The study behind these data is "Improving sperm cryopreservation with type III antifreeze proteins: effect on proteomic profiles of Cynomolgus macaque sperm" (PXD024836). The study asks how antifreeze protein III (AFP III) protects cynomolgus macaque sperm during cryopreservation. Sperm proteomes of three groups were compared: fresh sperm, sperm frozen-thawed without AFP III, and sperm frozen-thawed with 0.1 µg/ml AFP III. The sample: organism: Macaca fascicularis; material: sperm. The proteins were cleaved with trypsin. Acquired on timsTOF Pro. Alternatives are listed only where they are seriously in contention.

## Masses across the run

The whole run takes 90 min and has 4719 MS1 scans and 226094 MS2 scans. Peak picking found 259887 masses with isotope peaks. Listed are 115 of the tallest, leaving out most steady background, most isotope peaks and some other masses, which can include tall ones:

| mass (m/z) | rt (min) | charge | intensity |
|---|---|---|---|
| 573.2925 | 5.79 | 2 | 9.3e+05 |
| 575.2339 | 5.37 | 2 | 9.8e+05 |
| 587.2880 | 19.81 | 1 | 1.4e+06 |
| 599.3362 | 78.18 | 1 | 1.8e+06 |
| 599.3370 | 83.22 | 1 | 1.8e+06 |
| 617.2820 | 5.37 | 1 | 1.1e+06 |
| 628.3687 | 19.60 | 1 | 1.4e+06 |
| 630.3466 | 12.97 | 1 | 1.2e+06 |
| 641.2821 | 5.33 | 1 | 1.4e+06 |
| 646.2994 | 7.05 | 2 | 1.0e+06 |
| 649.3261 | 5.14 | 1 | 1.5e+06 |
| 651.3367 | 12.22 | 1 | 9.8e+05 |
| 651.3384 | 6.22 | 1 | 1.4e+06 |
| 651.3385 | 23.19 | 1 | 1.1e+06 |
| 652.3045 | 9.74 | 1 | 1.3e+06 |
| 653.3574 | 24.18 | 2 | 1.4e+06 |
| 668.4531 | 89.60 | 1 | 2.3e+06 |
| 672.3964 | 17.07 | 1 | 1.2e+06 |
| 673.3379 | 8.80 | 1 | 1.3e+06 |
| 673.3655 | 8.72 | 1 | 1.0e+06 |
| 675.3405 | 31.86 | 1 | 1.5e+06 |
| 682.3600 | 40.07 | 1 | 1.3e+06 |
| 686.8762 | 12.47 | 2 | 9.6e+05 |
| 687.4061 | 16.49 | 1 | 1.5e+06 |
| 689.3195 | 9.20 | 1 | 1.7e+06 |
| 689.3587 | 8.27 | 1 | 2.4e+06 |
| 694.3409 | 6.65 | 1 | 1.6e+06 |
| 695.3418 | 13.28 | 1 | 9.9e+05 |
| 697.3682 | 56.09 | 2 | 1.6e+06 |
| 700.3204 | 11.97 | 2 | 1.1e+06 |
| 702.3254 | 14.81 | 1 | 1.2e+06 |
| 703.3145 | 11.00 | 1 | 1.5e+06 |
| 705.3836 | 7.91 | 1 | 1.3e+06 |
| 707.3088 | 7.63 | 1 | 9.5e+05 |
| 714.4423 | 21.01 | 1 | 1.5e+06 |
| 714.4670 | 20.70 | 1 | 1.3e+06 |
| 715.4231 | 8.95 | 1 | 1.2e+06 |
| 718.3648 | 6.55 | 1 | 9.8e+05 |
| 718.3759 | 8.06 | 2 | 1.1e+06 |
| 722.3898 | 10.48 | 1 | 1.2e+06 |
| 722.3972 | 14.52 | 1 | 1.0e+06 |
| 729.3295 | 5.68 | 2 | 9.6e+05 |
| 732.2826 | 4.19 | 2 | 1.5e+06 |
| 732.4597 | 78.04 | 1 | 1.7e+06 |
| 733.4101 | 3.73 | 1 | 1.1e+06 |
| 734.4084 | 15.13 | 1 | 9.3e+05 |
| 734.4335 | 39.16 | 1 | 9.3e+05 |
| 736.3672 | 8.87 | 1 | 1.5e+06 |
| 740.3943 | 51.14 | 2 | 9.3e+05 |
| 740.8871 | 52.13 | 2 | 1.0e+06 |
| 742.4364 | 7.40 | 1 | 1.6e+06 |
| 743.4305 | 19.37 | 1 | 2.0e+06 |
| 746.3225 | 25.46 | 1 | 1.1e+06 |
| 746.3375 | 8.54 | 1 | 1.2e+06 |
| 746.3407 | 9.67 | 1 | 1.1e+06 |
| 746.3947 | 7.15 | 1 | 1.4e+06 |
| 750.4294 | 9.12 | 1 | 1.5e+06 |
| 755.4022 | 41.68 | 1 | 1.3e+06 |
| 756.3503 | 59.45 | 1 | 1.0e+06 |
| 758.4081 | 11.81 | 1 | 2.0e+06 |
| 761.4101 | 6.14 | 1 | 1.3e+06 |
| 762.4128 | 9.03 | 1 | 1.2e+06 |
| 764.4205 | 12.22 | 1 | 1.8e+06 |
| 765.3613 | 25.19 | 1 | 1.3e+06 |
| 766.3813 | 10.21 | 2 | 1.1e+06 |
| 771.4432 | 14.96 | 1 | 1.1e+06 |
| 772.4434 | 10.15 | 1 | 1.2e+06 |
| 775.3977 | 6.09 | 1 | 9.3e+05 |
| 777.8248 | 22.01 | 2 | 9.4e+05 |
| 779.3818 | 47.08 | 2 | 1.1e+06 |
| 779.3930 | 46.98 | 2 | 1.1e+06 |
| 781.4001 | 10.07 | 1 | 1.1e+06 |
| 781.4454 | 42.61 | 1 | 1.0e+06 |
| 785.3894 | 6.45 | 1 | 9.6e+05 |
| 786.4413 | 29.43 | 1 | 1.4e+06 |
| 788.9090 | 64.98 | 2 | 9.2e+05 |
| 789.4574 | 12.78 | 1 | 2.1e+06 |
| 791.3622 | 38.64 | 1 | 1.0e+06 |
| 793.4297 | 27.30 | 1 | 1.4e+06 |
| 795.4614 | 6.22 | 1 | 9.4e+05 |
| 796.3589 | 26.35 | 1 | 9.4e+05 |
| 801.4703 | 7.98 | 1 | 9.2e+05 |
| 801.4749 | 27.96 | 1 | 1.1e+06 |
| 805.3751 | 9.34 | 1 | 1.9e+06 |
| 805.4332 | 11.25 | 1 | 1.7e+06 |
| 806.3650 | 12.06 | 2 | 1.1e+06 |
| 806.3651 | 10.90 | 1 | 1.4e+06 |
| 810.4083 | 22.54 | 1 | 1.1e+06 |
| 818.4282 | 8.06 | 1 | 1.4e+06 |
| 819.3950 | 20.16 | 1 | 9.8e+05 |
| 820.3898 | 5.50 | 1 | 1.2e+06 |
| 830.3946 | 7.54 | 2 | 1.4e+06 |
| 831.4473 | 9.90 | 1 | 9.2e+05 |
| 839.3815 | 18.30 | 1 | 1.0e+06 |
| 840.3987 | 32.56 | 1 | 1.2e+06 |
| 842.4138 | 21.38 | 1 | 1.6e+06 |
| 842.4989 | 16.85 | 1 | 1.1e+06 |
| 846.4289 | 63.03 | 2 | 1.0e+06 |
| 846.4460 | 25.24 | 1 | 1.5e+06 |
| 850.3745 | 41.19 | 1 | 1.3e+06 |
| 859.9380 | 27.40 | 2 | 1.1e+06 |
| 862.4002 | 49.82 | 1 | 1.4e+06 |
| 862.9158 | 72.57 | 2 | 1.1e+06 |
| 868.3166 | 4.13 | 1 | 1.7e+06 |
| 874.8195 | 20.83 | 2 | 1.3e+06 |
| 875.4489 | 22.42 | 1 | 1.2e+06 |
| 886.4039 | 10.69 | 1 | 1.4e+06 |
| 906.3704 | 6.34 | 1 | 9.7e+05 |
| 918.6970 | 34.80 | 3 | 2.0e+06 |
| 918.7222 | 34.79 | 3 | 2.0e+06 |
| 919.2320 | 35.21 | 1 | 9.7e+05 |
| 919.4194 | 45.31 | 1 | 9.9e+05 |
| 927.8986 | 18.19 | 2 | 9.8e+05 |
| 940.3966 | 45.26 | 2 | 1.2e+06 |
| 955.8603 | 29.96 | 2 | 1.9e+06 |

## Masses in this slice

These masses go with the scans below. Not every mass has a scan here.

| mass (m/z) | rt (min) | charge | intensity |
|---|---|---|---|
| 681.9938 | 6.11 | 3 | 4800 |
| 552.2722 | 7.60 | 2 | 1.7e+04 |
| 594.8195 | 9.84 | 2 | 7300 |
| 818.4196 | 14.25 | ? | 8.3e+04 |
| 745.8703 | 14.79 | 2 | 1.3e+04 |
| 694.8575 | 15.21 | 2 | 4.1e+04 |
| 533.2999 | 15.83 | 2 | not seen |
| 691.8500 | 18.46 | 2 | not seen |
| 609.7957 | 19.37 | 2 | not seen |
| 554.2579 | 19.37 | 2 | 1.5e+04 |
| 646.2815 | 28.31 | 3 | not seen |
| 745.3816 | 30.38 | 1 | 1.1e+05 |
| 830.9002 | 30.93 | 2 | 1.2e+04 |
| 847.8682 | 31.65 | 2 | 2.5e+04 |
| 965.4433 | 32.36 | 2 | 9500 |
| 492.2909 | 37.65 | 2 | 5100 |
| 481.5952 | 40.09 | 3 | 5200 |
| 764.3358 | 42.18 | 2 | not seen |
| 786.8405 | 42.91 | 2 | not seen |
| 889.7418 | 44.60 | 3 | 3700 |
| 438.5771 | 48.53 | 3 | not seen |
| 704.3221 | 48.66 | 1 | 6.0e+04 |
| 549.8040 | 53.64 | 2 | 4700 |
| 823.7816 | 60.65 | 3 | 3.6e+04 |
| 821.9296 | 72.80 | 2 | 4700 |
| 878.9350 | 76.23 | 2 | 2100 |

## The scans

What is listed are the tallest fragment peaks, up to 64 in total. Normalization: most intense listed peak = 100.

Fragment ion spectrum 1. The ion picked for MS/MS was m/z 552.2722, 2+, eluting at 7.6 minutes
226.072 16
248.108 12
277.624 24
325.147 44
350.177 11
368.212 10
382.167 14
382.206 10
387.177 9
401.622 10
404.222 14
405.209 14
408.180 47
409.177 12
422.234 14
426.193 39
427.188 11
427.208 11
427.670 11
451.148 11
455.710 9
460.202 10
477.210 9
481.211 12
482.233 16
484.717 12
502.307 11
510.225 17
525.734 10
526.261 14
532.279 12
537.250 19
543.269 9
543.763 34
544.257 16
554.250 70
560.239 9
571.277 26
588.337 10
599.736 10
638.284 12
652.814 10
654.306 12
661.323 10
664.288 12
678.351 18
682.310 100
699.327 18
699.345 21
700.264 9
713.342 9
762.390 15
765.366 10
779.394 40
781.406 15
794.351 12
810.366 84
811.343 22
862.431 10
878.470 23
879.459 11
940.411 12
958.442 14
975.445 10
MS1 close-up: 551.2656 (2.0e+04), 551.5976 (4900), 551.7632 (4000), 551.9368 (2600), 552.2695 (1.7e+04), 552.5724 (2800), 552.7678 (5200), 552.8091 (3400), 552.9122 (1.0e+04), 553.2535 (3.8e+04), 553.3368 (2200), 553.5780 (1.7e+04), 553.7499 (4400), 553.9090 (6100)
Candidate: QD(-h2o)VTQQQFK
ID confidence: very likely
Ion assignments: 682.31 -> b6; 810.37 -> b7; 554.25 -> b5; 408.18 -> b4-H2O; 325.15 -> b3; 779.39 -> y6; 426.19 -> b4; 543.76 -> parent-NH3++; 878.47 -> y7; 678.35 -> y5; 404.22 -> y3-H2O; 405.21 -> y3-NH3; 526.26 -> a5; 422.23 -> y3; 958.44 -> y8-NH3; 532.28 -> y4-H2O; 940.41 -> b8-NH3; 661.32 -> y5-NH3; 543.27 -> parent-H2O++

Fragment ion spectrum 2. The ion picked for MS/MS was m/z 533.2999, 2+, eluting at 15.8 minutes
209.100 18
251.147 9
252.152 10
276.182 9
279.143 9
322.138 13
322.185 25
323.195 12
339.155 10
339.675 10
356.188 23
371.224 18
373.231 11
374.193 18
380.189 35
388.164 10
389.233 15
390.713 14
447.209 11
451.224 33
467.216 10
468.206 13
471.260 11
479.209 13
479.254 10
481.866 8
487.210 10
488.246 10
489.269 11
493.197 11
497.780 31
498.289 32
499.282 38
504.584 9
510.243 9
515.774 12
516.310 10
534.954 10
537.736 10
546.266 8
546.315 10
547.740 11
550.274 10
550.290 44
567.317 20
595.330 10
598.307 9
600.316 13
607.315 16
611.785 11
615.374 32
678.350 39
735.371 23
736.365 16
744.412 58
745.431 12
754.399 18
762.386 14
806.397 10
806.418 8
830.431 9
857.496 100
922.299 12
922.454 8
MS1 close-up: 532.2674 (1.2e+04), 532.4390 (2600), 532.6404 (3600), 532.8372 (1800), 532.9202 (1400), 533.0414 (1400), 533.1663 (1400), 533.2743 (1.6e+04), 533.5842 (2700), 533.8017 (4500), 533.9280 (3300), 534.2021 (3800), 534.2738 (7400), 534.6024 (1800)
Candidate: AHLEVQQLK
ID confidence: toss-up
Other candidates: AHIEVQQLK [toss-up]
The sequence fits with Ile and with Leu.
Ion assignments, assuming the first: 857.50 -> y7; 744.41 -> y6; 550.29 -> b5; 678.35 -> b6; 499.28 -> y4-NH3; 380.19 -> internal-HLE; 451.22 -> b4; 615.37 -> y5; 497.78 -> y8++; 322.19 -> b3; 356.19 -> internal-VQQ; 209.10 -> b2; 371.22 -> y3-NH3; 489.27 -> y8-NH3++; 479.25 -> internal-HLEV; 516.31 -> y4; 339.68 -> b6++; 251.15 -> internal-HL; 806.42 -> b7

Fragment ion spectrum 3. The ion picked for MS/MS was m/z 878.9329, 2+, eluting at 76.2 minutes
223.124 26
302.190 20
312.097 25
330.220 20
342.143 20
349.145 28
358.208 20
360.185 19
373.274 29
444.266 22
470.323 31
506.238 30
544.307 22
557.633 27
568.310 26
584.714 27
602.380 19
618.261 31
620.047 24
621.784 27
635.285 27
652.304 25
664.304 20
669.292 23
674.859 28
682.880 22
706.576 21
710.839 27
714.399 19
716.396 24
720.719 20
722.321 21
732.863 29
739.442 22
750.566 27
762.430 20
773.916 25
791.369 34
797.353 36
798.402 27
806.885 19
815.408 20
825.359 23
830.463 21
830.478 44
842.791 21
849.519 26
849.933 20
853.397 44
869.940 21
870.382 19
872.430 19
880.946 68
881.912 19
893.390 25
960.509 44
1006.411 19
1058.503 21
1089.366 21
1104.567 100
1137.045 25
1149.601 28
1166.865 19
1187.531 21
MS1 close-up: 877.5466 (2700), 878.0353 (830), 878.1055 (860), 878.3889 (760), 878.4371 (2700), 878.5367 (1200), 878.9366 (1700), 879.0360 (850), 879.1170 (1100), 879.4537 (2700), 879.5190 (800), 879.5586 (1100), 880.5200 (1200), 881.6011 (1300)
Candidate: no peptide assigned

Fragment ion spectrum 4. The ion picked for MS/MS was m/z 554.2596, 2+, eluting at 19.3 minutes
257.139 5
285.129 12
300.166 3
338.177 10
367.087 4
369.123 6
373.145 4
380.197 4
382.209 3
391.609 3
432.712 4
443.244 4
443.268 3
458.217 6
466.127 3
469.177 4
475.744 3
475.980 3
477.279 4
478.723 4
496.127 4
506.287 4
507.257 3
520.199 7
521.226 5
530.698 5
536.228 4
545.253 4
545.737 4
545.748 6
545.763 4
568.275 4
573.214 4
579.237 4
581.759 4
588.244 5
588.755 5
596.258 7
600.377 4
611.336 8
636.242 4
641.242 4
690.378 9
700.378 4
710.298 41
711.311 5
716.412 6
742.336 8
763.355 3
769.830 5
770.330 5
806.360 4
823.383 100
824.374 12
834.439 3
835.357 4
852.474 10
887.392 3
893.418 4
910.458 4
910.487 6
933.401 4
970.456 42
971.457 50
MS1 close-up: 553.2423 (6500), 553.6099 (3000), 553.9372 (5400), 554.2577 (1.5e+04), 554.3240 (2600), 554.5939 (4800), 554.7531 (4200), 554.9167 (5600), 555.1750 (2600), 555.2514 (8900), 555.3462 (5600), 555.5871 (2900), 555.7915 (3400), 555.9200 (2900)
Candidate: HFLNEEYR
ID confidence: near certain
Ion assignments: 823.38 -> y6; 971.46 -> y7 isotope; 970.46 -> y7; 710.30 -> y5; 285.13 -> b2; 338.18 -> y2; 742.34 -> a6; 596.26 -> y4; 545.75 -> parent-NH3++; 257.14 -> a2; 770.33 -> b6; 933.40 -> b7; 380.20 -> b3-H2O; 806.36 -> y6-NH3; 545.25 -> parent-H2O++; 579.24 -> y4-NH3

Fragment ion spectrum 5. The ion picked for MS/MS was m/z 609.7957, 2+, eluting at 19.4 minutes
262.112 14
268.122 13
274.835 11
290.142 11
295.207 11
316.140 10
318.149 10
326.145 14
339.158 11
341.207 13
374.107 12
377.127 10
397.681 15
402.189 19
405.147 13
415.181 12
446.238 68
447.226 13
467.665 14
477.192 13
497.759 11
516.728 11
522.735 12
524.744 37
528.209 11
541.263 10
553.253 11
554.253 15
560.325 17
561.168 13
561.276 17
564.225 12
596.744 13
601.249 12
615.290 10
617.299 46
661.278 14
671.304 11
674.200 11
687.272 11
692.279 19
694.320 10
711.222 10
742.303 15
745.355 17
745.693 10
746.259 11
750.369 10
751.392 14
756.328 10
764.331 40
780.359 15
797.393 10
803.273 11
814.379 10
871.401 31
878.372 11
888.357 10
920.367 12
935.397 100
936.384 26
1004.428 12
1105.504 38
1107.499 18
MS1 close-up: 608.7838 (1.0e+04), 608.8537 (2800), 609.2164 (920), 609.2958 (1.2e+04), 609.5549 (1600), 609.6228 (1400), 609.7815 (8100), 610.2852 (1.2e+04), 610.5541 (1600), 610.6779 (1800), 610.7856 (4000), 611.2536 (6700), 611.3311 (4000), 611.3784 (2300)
Candidate: IGLGNM(ox)GNPMAK
ID confidence: near certain
Ion assignments: 935.40 -> y9; 446.24 -> y4; 617.30 -> y6; 764.33 -> y7; 1105.50 -> y11; 524.74 -> y10++; 871.40 -> y9-CH4SO; 553.25 -> y11++; 878.37 -> y8; 756.33 -> b8-NH3; 814.38 -> y8-CH4SO

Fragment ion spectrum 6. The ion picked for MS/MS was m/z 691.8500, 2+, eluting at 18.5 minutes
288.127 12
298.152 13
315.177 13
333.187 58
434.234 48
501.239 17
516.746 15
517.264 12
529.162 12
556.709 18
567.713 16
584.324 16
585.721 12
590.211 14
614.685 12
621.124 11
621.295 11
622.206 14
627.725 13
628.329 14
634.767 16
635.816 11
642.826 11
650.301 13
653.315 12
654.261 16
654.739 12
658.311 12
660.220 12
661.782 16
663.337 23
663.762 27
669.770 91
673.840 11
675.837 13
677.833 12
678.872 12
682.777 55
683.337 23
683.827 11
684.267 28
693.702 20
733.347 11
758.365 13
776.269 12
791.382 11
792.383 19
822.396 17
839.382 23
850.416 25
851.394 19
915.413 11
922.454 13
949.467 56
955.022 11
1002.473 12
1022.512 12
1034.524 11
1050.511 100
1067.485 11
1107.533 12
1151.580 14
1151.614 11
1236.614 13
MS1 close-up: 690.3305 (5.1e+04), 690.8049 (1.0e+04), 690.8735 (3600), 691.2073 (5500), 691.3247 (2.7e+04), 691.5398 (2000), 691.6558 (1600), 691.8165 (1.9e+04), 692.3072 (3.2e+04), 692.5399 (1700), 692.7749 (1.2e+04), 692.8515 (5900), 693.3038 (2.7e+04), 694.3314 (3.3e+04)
Candidate: (pyro)-ELRPNEEVTWK
ID confidence: long shot
Ion assignments: 1050.51 -> b9; 333.19 -> y2; 949.47 -> b8; 434.23 -> y3; 850.42 -> b7; 683.34 -> parent-NH3++; 822.40 -> a7; 516.75 -> b9-H2O++; 1236.61 -> b10; 315.18 -> y2-H2O; 1002.47 -> y8; 1022.51 -> a9; 791.38 -> y6

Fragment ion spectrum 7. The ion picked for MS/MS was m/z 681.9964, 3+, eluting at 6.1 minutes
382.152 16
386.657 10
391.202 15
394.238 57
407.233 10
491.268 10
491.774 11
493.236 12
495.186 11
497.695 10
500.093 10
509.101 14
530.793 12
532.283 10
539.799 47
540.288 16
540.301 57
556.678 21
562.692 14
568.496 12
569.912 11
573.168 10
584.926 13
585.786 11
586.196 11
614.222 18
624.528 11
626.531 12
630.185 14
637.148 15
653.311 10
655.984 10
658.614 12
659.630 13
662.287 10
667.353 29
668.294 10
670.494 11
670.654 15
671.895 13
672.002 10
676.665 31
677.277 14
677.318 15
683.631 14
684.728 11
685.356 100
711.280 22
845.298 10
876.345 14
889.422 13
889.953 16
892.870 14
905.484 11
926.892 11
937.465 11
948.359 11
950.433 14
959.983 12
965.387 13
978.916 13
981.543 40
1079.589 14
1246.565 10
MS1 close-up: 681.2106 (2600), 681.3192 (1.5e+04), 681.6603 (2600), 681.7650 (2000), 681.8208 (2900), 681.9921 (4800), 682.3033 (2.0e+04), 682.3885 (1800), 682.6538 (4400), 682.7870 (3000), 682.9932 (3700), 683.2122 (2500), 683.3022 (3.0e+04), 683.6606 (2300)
Candidate: no reliable match

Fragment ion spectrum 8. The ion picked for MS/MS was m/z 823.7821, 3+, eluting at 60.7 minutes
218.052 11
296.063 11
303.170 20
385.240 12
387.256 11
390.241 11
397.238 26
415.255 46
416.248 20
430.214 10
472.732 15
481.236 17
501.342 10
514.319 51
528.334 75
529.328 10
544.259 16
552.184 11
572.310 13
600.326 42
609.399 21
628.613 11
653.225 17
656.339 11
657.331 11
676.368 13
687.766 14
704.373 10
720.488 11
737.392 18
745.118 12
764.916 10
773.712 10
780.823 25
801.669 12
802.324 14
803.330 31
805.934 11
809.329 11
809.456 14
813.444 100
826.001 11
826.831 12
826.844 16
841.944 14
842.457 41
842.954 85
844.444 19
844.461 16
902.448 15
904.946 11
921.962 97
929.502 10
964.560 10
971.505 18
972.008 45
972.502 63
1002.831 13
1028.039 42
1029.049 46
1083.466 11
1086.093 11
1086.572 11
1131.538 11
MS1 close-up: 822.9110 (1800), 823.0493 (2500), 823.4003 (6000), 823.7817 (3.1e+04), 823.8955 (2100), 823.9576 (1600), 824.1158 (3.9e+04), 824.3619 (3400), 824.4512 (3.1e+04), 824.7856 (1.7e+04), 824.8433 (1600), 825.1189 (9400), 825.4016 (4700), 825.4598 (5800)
Candidate: STLILVC(cam)GPPPLIQTAAHPNLEK
ID confidence: very likely
Ion assignments: 813.44 -> y15++; 921.96 -> y17++; 528.33 -> b5; 415.26 -> b4; 600.33 -> y5; 1028.04 -> y19++; 397.24 -> b4-H2O; 609.40 -> b6-H2O; 737.39 -> y6; 971.51 -> y18++; 844.46 -> b8; 841.94 -> y16++; 387.26 -> a4; 764.92 -> y14++

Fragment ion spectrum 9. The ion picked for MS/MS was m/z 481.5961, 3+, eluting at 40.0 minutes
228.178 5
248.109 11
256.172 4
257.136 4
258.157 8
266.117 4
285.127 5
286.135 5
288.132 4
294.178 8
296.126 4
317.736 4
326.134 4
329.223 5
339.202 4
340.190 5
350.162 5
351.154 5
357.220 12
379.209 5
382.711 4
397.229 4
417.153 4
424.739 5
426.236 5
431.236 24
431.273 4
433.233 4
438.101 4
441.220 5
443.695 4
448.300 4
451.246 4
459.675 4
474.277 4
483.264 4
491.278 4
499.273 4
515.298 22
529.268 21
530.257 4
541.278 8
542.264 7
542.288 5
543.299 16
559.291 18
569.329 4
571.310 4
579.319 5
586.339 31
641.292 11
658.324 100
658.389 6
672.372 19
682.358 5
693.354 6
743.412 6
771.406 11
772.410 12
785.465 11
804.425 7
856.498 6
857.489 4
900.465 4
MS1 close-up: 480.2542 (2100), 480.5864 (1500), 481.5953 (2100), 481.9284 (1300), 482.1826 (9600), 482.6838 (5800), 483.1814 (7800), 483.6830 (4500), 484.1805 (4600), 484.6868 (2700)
Candidate: RVTWDLLQHFK
ID confidence: near certain
Ion assignments: 658.32 -> b5; 431.24 -> y3; 672.37 -> y5; 559.29 -> y4; 543.30 -> b4; 357.22 -> b3; 641.29 -> b5-NH3; 771.41 -> b6; 785.47 -> y6; 294.18 -> y2; 542.26 -> y4-NH3; 743.41 -> a6; 340.19 -> b3-NH3; 329.22 -> a3; 228.18 -> a2; 288.13 -> internal-TW; 256.17 -> b2

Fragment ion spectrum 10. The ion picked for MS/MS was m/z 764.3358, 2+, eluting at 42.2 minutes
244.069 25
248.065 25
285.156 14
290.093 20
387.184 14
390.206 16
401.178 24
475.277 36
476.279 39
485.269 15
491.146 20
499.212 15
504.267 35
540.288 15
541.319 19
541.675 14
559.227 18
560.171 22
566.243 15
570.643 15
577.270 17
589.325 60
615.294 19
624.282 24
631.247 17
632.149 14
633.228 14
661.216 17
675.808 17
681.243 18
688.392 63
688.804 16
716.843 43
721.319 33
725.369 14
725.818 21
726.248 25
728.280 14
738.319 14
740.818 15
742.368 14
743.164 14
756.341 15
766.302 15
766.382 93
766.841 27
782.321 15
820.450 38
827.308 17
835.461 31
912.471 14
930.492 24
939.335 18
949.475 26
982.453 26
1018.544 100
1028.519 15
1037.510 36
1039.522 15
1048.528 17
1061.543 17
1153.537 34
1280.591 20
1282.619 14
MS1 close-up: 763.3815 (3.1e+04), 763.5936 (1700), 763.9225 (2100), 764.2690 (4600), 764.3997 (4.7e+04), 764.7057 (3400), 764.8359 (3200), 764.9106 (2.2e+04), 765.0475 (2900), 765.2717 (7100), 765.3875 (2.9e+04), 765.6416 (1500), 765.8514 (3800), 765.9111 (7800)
Candidate: SC(cam)QDSDFVNSQIK
ID confidence: likely
Ion assignments: 688.39 -> y6; 589.33 -> y5; 475.28 -> y4; 1037.51 -> y9; 835.46 -> y7; 248.07 -> b2; 560.17 -> b5-H2O; 491.15 -> b4; 1280.59 -> y11; 939.34 -> b8

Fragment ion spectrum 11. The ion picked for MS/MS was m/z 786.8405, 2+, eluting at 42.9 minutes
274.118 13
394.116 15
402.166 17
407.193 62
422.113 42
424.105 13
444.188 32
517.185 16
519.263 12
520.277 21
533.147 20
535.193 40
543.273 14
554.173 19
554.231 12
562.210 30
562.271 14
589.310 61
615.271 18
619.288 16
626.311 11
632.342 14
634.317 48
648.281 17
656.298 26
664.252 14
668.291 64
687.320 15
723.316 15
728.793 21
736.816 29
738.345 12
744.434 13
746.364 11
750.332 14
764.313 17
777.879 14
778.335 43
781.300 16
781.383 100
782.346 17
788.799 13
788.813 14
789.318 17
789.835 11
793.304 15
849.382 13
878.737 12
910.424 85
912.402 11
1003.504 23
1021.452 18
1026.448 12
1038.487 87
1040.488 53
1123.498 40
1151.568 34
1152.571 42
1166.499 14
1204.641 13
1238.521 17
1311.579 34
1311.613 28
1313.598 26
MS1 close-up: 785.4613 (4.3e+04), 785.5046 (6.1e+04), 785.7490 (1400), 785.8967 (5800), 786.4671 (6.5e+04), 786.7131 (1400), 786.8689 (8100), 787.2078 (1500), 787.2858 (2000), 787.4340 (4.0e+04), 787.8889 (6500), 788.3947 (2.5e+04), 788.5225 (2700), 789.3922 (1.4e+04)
Candidate: TC(cam)C(cam)LQEFNIMEK
ID confidence: near certain
Ion assignments: 781.38 -> y6; 1038.49 -> y8; 910.42 -> y7; 407.19 -> y3; 634.32 -> y5; 778.34 -> parent-NH3++; 422.11 -> b3; 1152.57 -> y9 isotope; 535.19 -> b4; 1151.57 -> y9; 562.21 -> internal-C(cam)C(cam)LQ; 1311.61 -> y10; 656.30 -> y10++; 520.28 -> y4; 1021.45 -> y8-NH3; 517.19 -> b4-H2O; 394.12 -> a3; 1166.50 -> b9; 274.12 -> internal-C(cam)L

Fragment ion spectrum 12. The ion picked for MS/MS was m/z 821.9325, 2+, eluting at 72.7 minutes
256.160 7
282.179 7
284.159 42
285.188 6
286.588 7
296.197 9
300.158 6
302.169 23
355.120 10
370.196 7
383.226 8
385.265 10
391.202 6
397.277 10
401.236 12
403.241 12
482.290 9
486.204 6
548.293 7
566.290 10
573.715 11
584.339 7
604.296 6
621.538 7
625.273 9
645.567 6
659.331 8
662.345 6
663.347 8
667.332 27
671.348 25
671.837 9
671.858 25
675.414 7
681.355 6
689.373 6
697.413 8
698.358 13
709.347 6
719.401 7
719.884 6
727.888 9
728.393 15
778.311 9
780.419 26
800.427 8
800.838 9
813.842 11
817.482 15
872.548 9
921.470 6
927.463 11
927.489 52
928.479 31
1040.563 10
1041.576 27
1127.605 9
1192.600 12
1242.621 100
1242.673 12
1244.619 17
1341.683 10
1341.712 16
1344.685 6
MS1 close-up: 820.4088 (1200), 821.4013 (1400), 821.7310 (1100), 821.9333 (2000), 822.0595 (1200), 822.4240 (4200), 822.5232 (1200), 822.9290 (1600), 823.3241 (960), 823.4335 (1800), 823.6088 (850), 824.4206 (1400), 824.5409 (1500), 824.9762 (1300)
Candidate: STLVN(deam)SLFLTDLYR
ID confidence: near certain
Ion assignments: 1242.62 -> y10; 927.49 -> y7; 284.16 -> b3-H2O; 667.33 -> y5; 780.42 -> y6; 671.35 -> y11++; 302.17 -> b3; 1341.71 -> y11; 728.39 -> y12++ isotope; 698.36 -> b7-H2O; 1192.60 -> b11; 401.24 -> b4; 1040.56 -> y8; 566.29 -> y4; 727.89 -> y12++; 1127.61 -> y9; 383.23 -> b4-H2O; 662.35 -> y11-H2O++

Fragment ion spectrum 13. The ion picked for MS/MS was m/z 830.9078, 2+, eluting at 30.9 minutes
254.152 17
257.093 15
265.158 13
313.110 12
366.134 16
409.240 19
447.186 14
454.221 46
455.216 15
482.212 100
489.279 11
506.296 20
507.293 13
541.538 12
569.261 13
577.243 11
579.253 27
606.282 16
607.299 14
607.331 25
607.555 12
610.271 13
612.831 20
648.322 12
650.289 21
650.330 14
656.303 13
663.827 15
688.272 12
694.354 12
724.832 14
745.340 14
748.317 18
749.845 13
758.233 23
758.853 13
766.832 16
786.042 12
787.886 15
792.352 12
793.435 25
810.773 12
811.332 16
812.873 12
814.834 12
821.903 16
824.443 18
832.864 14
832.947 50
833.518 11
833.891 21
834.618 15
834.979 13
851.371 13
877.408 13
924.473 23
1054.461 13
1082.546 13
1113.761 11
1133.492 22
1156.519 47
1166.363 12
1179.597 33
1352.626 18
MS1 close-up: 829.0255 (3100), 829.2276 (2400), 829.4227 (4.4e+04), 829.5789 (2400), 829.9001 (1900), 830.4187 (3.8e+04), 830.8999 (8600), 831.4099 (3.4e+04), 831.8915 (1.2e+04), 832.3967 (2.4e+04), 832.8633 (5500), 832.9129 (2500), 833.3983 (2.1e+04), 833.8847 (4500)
Candidate: IC(cam)AHPASMSVTPVYK
ID confidence: near certain
Ion assignments: 482.21 -> b4; 454.22 -> y8-NH3++; 1179.60 -> y11; 579.25 -> b5; 607.33 -> y5; 793.44 -> y7; 924.47 -> y8; 650.29 -> b6; 506.30 -> y4; 409.24 -> y3; 821.90 -> parent-H2O++; 569.26 -> b11-H2O++; 1054.46 -> b10; 1082.55 -> y10; 694.35 -> y13++

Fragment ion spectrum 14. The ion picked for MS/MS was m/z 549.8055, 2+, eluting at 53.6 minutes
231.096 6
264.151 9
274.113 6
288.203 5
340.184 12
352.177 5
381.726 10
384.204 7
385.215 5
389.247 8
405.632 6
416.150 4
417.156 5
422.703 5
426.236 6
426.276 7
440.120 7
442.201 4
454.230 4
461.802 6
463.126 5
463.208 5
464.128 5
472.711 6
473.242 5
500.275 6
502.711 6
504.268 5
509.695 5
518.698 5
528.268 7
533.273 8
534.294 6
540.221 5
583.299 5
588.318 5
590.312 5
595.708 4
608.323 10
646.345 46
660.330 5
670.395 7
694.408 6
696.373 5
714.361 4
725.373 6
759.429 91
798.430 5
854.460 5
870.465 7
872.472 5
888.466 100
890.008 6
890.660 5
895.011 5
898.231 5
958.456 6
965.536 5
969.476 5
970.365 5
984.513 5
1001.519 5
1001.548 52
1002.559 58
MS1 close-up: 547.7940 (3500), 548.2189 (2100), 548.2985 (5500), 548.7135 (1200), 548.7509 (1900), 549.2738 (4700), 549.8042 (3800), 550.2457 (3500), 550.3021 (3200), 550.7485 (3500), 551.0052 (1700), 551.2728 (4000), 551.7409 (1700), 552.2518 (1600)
Candidate: PLELEQTIR
ID confidence: near certain
Ion assignments: 888.47 -> y7; 759.43 -> y6; 1002.56 -> y8 isotope; 1001.55 -> y8; 646.35 -> y5; 340.18 -> b3; 389.25 -> y3; 870.47 -> y7-H2O; 500.28 -> y4-NH3; 288.20 -> y2

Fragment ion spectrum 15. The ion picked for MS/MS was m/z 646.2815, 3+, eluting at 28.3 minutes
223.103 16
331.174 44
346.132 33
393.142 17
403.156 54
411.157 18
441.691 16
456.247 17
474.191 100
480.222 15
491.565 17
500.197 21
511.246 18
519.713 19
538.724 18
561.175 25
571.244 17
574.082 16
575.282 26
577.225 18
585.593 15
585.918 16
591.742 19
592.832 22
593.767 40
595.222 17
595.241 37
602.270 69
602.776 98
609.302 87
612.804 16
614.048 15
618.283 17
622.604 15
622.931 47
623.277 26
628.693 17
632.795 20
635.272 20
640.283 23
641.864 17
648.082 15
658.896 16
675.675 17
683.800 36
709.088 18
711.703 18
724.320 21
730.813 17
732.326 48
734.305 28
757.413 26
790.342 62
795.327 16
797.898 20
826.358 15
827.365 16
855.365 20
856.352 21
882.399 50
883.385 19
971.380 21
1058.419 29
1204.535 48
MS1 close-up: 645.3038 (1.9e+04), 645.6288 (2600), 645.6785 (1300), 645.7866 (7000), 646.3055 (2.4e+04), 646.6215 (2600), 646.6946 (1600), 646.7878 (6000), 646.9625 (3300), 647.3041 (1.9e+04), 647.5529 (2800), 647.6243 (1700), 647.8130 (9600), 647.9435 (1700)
Candidate: AGT(-h2o)FDPYPSHSADPYMAK
ID confidence: long shot
Other candidates: AGTFD(-h2o)PYPSHSADPYMAK [long shot]
Same sequence; the site is what is uncertain.
Ion assignments, assuming the first: 474.19 -> b5; 602.78 -> y11++ isotope; 609.30 -> y5; 602.27 -> y11++; 403.16 -> internal-GT(-h2o)FD; 882.40 -> y8; 732.33 -> y13++; 331.17 -> y3-H2O; 595.24 -> internal-PSHSAD; 683.80 -> y12++; 734.31 -> b7; 640.28 -> parent-H2O+++; 724.32 -> y6; 411.16 -> internal-HSAD; 571.24 -> b6; 622.60 -> y17+++

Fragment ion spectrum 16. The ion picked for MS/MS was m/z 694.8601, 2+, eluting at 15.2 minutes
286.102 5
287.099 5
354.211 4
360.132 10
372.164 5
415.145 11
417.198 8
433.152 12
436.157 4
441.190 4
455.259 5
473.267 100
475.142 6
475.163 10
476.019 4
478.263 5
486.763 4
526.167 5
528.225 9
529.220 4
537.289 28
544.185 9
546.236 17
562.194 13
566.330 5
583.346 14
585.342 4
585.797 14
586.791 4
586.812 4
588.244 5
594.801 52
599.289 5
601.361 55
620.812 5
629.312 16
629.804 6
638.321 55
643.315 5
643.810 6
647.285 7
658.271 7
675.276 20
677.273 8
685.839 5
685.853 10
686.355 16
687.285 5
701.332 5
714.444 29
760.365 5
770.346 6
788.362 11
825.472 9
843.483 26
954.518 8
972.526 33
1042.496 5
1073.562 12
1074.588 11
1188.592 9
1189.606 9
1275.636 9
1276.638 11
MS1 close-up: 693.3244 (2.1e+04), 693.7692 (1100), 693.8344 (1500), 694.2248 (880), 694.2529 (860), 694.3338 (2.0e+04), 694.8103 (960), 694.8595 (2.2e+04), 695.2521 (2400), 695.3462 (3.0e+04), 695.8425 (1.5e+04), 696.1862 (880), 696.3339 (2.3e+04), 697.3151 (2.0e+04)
Candidate: ISDTEEIKPQTK
ID confidence: toss-up
Other candidates: LSDTEEIKPQTK [toss-up]
The sequence fits with Ile and with Leu.
Ion assignments, assuming the first: 473.27 -> y4; 638.32 -> y11++; 601.36 -> y5; 594.80 -> y10++; 972.53 -> y8; 714.44 -> y6; 537.29 -> y9++; 843.48 -> y7; 675.28 -> b6; 546.24 -> b5; 686.36 -> parent-NH3++; 629.31 -> y11-H2O++; 585.80 -> y10-H2O++; 583.35 -> y5-H2O; 1073.56 -> y9; 433.15 -> internal-SDTE; 788.36 -> b7; 1276.64 -> y11 isotope; 475.16 -> internal-DTEE; 685.85 -> parent-H2O++; 1275.64 -> y11; 1188.59 -> y10; 825.47 -> y7-H2O; 528.23 -> b5-H2O; 417.20 -> b4; 954.52 -> y8-H2O; 647.29 -> a6; 770.35 -> b7-H2O; 629.80 -> y11-NH3++; 455.26 -> y4-H2O; 478.26 -> y8-NH3++; 760.37 -> a7; 486.76 -> y8++; 354.21 -> internal-KPQ

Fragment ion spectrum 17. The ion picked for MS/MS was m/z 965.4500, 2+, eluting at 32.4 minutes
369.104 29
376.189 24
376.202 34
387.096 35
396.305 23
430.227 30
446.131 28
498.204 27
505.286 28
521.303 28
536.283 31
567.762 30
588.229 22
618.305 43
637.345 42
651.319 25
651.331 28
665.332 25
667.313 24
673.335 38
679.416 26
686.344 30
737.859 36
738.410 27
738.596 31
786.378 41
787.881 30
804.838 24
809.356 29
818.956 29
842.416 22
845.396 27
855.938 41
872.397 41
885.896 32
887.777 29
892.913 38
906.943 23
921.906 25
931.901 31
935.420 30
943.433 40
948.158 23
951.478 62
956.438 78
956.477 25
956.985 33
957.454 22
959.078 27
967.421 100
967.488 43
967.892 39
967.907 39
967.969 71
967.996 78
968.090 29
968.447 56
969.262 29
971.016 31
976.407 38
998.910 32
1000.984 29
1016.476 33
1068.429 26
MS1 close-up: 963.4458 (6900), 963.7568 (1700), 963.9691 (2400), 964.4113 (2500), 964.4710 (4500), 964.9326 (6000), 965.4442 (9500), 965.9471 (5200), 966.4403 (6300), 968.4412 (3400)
Candidate: DKDPMLLSGTHVMEGSGR
ID confidence: toss-up
Ion assignments: 956.44 -> parent-H2O++; 786.38 -> y15++; 872.40 -> y8; 737.86 -> y14++; 376.19 -> y4; 957.45 -> b9

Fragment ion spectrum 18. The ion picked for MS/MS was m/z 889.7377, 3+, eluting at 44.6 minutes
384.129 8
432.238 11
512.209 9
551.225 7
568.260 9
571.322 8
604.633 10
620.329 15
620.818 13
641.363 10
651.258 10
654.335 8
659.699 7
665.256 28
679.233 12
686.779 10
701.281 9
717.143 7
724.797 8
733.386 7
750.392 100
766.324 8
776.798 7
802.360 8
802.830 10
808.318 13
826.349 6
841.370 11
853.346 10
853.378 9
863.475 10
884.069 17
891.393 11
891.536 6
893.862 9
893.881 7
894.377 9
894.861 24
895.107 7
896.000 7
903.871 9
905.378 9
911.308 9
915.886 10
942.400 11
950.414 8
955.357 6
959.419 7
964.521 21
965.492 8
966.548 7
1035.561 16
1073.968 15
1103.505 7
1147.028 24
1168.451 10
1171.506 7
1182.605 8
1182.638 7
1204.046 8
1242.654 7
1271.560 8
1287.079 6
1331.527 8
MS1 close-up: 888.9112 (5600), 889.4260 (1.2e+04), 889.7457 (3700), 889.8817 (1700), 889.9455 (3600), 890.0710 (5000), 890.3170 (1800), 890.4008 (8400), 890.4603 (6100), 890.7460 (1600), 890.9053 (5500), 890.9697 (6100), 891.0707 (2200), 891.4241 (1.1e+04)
Candidate: PYDSSEDDKEYVGFATLPNQVHR
ID confidence: very likely
Ion assignments: 750.39 -> y6; 665.26 -> b11++; 964.52 -> y8; 884.07 -> parent-NH3+++; 1035.56 -> y9; 620.33 -> y11++; 808.32 -> b14-NH3++; 432.24 -> y7++; 863.48 -> y7; 894.38 -> b16-NH3++; 950.41 -> b17-H2O++; 1204.05 -> y21++; 1182.64 -> y10; 893.88 -> b16-H2O++; 959.42 -> b17++

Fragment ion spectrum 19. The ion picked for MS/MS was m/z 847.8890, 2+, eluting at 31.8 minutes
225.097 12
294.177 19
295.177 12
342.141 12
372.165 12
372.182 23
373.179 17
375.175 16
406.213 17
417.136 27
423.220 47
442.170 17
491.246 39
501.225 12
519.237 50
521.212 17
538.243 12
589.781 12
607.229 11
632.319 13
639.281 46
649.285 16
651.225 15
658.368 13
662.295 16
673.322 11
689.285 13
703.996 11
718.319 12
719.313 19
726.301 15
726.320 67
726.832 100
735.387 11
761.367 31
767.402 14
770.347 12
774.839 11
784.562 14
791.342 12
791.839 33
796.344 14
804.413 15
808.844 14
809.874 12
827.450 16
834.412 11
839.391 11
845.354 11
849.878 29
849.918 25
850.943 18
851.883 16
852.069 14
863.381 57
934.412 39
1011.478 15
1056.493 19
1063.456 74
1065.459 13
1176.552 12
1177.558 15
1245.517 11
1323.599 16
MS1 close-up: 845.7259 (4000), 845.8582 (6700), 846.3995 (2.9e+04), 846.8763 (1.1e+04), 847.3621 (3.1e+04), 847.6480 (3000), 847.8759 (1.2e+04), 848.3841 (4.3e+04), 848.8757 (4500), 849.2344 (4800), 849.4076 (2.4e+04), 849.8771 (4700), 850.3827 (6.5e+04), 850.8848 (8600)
Candidate: IEEFIEAHSTDEFK
ID confidence: likely
Other candidates: IEEFLEAHSTDEFK [long shot]
The sequence fits with Ile and with Leu.
Ion assignments, assuming the first: 726.83 -> y12++; 1063.46 -> y9; 726.32 -> y6; 863.38 -> y7; 519.24 -> b4; 423.22 -> y3; 639.28 -> y5; 934.41 -> y8; 491.25 -> a4; 761.37 -> b6; 372.18 -> b3; 1056.49 -> b9; 294.18 -> y2; 521.21 -> y4-NH3; 662.30 -> y11++; 1323.60 -> y11; 1177.56 -> y10 isotope; 632.32 -> b5; 538.24 -> y4; 225.10 -> internal-HS; 1176.55 -> y10; 718.32 -> y12-NH3++; 501.23 -> b4-H2O; 791.34 -> y13++; 839.39 -> parent-NH3++; 845.35 -> y7-H2O; 774.84 -> b13++

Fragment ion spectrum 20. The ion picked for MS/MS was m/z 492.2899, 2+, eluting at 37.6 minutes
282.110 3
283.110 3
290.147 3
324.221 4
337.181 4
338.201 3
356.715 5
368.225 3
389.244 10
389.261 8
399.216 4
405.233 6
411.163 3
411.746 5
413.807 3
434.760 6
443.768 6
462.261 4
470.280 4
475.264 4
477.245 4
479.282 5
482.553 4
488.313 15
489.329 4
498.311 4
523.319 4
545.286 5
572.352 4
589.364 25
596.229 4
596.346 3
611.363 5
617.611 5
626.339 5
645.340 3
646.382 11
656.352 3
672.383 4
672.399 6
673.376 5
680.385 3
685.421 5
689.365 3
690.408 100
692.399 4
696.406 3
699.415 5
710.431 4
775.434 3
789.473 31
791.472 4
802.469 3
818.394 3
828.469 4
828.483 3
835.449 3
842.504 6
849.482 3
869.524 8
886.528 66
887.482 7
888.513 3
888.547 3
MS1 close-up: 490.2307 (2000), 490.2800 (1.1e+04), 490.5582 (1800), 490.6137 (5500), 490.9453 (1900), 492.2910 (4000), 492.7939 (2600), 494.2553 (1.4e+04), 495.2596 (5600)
Candidate: PPVTTVLTR
ID confidence: near certain
Ion assignments: 690.41 -> y6; 886.53 -> y8; 789.47 -> y7; 589.36 -> y5; 488.31 -> y4; 389.24 -> y3; 443.77 -> y8++; 434.76 -> y8-H2O++; 672.40 -> y6-H2O; 673.38 -> y6-NH3; 791.47 -> b8-H2O

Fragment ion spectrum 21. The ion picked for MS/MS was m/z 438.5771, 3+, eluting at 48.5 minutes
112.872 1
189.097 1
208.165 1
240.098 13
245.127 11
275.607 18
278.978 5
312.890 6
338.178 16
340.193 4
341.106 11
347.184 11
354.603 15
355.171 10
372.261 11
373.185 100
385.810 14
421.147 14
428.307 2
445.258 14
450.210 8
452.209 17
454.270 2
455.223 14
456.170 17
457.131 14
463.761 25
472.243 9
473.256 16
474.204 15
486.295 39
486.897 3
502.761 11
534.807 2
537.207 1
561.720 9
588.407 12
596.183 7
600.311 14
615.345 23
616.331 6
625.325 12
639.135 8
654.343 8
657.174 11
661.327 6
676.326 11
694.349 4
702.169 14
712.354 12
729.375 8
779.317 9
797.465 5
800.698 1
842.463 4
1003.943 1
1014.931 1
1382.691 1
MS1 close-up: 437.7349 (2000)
Candidate: PFQVINEGGKPK
ID confidence: near certain
Ion assignments: 373.19 -> b3; 486.30 -> y5; 615.35 -> y6; 600.31 -> y11-NH3++; 455.22 -> b4-NH3; 712.35 -> y7-NH3; 372.26 -> y3; 245.13 -> b2; 355.17 -> b3-H2O; 472.24 -> b4; 729.38 -> y7; 340.19 -> internal-GGKP; 842.46 -> y8

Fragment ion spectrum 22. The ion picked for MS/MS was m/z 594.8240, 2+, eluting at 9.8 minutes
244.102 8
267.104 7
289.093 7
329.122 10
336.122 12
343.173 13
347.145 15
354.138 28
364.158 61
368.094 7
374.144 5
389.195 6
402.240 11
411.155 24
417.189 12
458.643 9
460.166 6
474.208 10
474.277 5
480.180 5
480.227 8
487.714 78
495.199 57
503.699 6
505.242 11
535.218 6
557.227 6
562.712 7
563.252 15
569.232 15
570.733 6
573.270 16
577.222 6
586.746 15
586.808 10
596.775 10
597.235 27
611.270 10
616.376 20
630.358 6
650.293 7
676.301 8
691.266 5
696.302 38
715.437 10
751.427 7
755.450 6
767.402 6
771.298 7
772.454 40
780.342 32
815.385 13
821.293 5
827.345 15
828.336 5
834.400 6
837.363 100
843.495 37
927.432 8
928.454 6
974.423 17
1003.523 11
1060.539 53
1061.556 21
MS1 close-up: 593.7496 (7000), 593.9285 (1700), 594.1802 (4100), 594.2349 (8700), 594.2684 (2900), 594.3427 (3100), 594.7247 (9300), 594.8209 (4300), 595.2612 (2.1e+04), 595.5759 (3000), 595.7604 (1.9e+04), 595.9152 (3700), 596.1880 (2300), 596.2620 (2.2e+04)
Candidate: KGC(cam)AGVITLNR
ID confidence: near certain
Ion assignments: 1060.54 -> y10; 772.45 -> y7; 843.50 -> y8; 616.38 -> y5; 573.27 -> b6; 417.19 -> b4; 402.24 -> y3; 1003.52 -> y9; 474.21 -> b5; 329.12 -> b3-NH3; 715.44 -> y6; 289.09 -> internal-GC(cam)A; 389.20 -> a4

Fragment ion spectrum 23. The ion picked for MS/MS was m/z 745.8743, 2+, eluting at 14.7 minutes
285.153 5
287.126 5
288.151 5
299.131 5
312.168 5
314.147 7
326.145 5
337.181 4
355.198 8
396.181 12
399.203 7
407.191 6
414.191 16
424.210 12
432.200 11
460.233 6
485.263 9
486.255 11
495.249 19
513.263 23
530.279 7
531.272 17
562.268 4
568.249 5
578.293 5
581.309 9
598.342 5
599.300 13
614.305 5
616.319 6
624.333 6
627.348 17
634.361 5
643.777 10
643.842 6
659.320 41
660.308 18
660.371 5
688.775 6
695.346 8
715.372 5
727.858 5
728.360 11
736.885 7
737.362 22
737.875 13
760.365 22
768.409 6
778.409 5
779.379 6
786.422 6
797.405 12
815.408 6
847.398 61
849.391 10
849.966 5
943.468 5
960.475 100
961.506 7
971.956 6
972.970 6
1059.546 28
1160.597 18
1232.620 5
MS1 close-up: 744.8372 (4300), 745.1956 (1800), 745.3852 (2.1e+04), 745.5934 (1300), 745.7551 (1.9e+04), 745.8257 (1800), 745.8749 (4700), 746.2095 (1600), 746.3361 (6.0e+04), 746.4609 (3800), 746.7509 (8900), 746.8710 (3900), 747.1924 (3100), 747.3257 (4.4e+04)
Candidate: TGTATVLSTPYSHR
ID confidence: near certain
Ion assignments: 960.48 -> y8; 847.40 -> y7; 659.32 -> y5; 1059.55 -> y9; 513.26 -> b6-H2O; 737.36 -> parent-NH3++; 760.37 -> y6; 1160.60 -> y10; 531.27 -> b6; 414.19 -> b5-H2O; 432.20 -> b5; 695.35 -> y13++; 530.28 -> y9++; 399.20 -> y3; 616.32 -> y11++; 562.27 -> y4

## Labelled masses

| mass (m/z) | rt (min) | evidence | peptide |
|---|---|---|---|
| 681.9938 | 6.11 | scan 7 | unknown |
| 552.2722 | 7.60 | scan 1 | QD(-h2o)VTQQQFK |
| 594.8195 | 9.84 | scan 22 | KGC(cam)AGVITLNR |
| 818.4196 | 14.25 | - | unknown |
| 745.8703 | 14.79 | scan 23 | TGTATVLSTPYSHR |
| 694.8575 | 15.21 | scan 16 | ISDTEEIKPQTK (I or L uncertain) |
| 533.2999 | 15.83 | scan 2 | AHLEVQQLK (I or L uncertain) |
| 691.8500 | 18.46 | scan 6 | (pyro)-ELRPNEEVTWK (only a guess) |
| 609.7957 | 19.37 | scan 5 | IGLGNM(ox)GNPMAK |
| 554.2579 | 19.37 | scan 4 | HFLNEEYR |
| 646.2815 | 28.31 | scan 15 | AGT(-h2o)FDPYPSHSADPYMAK (only a guess) |
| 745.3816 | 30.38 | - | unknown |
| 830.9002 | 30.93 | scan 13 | IC(cam)AHPASMSVTPVYK |
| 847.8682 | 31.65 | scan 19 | IEEFIEAHSTDEFK (I or L uncertain) |
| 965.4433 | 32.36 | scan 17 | DKDPMLLSGTHVMEGSGR (only a guess) |
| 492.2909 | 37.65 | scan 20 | PPVTTVLTR |
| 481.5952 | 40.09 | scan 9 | RVTWDLLQHFK |
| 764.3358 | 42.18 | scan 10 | SC(cam)QDSDFVNSQIK (uncertain) |
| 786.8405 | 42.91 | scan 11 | TC(cam)C(cam)LQEFNIMEK |
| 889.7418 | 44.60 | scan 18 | PYDSSEDDKEYVGFATLPNQVHR |
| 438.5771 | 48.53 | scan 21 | PFQVINEGGKPK |
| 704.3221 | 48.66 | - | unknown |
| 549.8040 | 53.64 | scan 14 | PLELEQTIR |
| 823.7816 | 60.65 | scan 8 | STLILVC(cam)GPPPLIQTAAHPNLEK |
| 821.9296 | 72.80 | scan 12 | STLVN(deam)SLFLTDLYR |
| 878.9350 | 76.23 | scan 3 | unknown |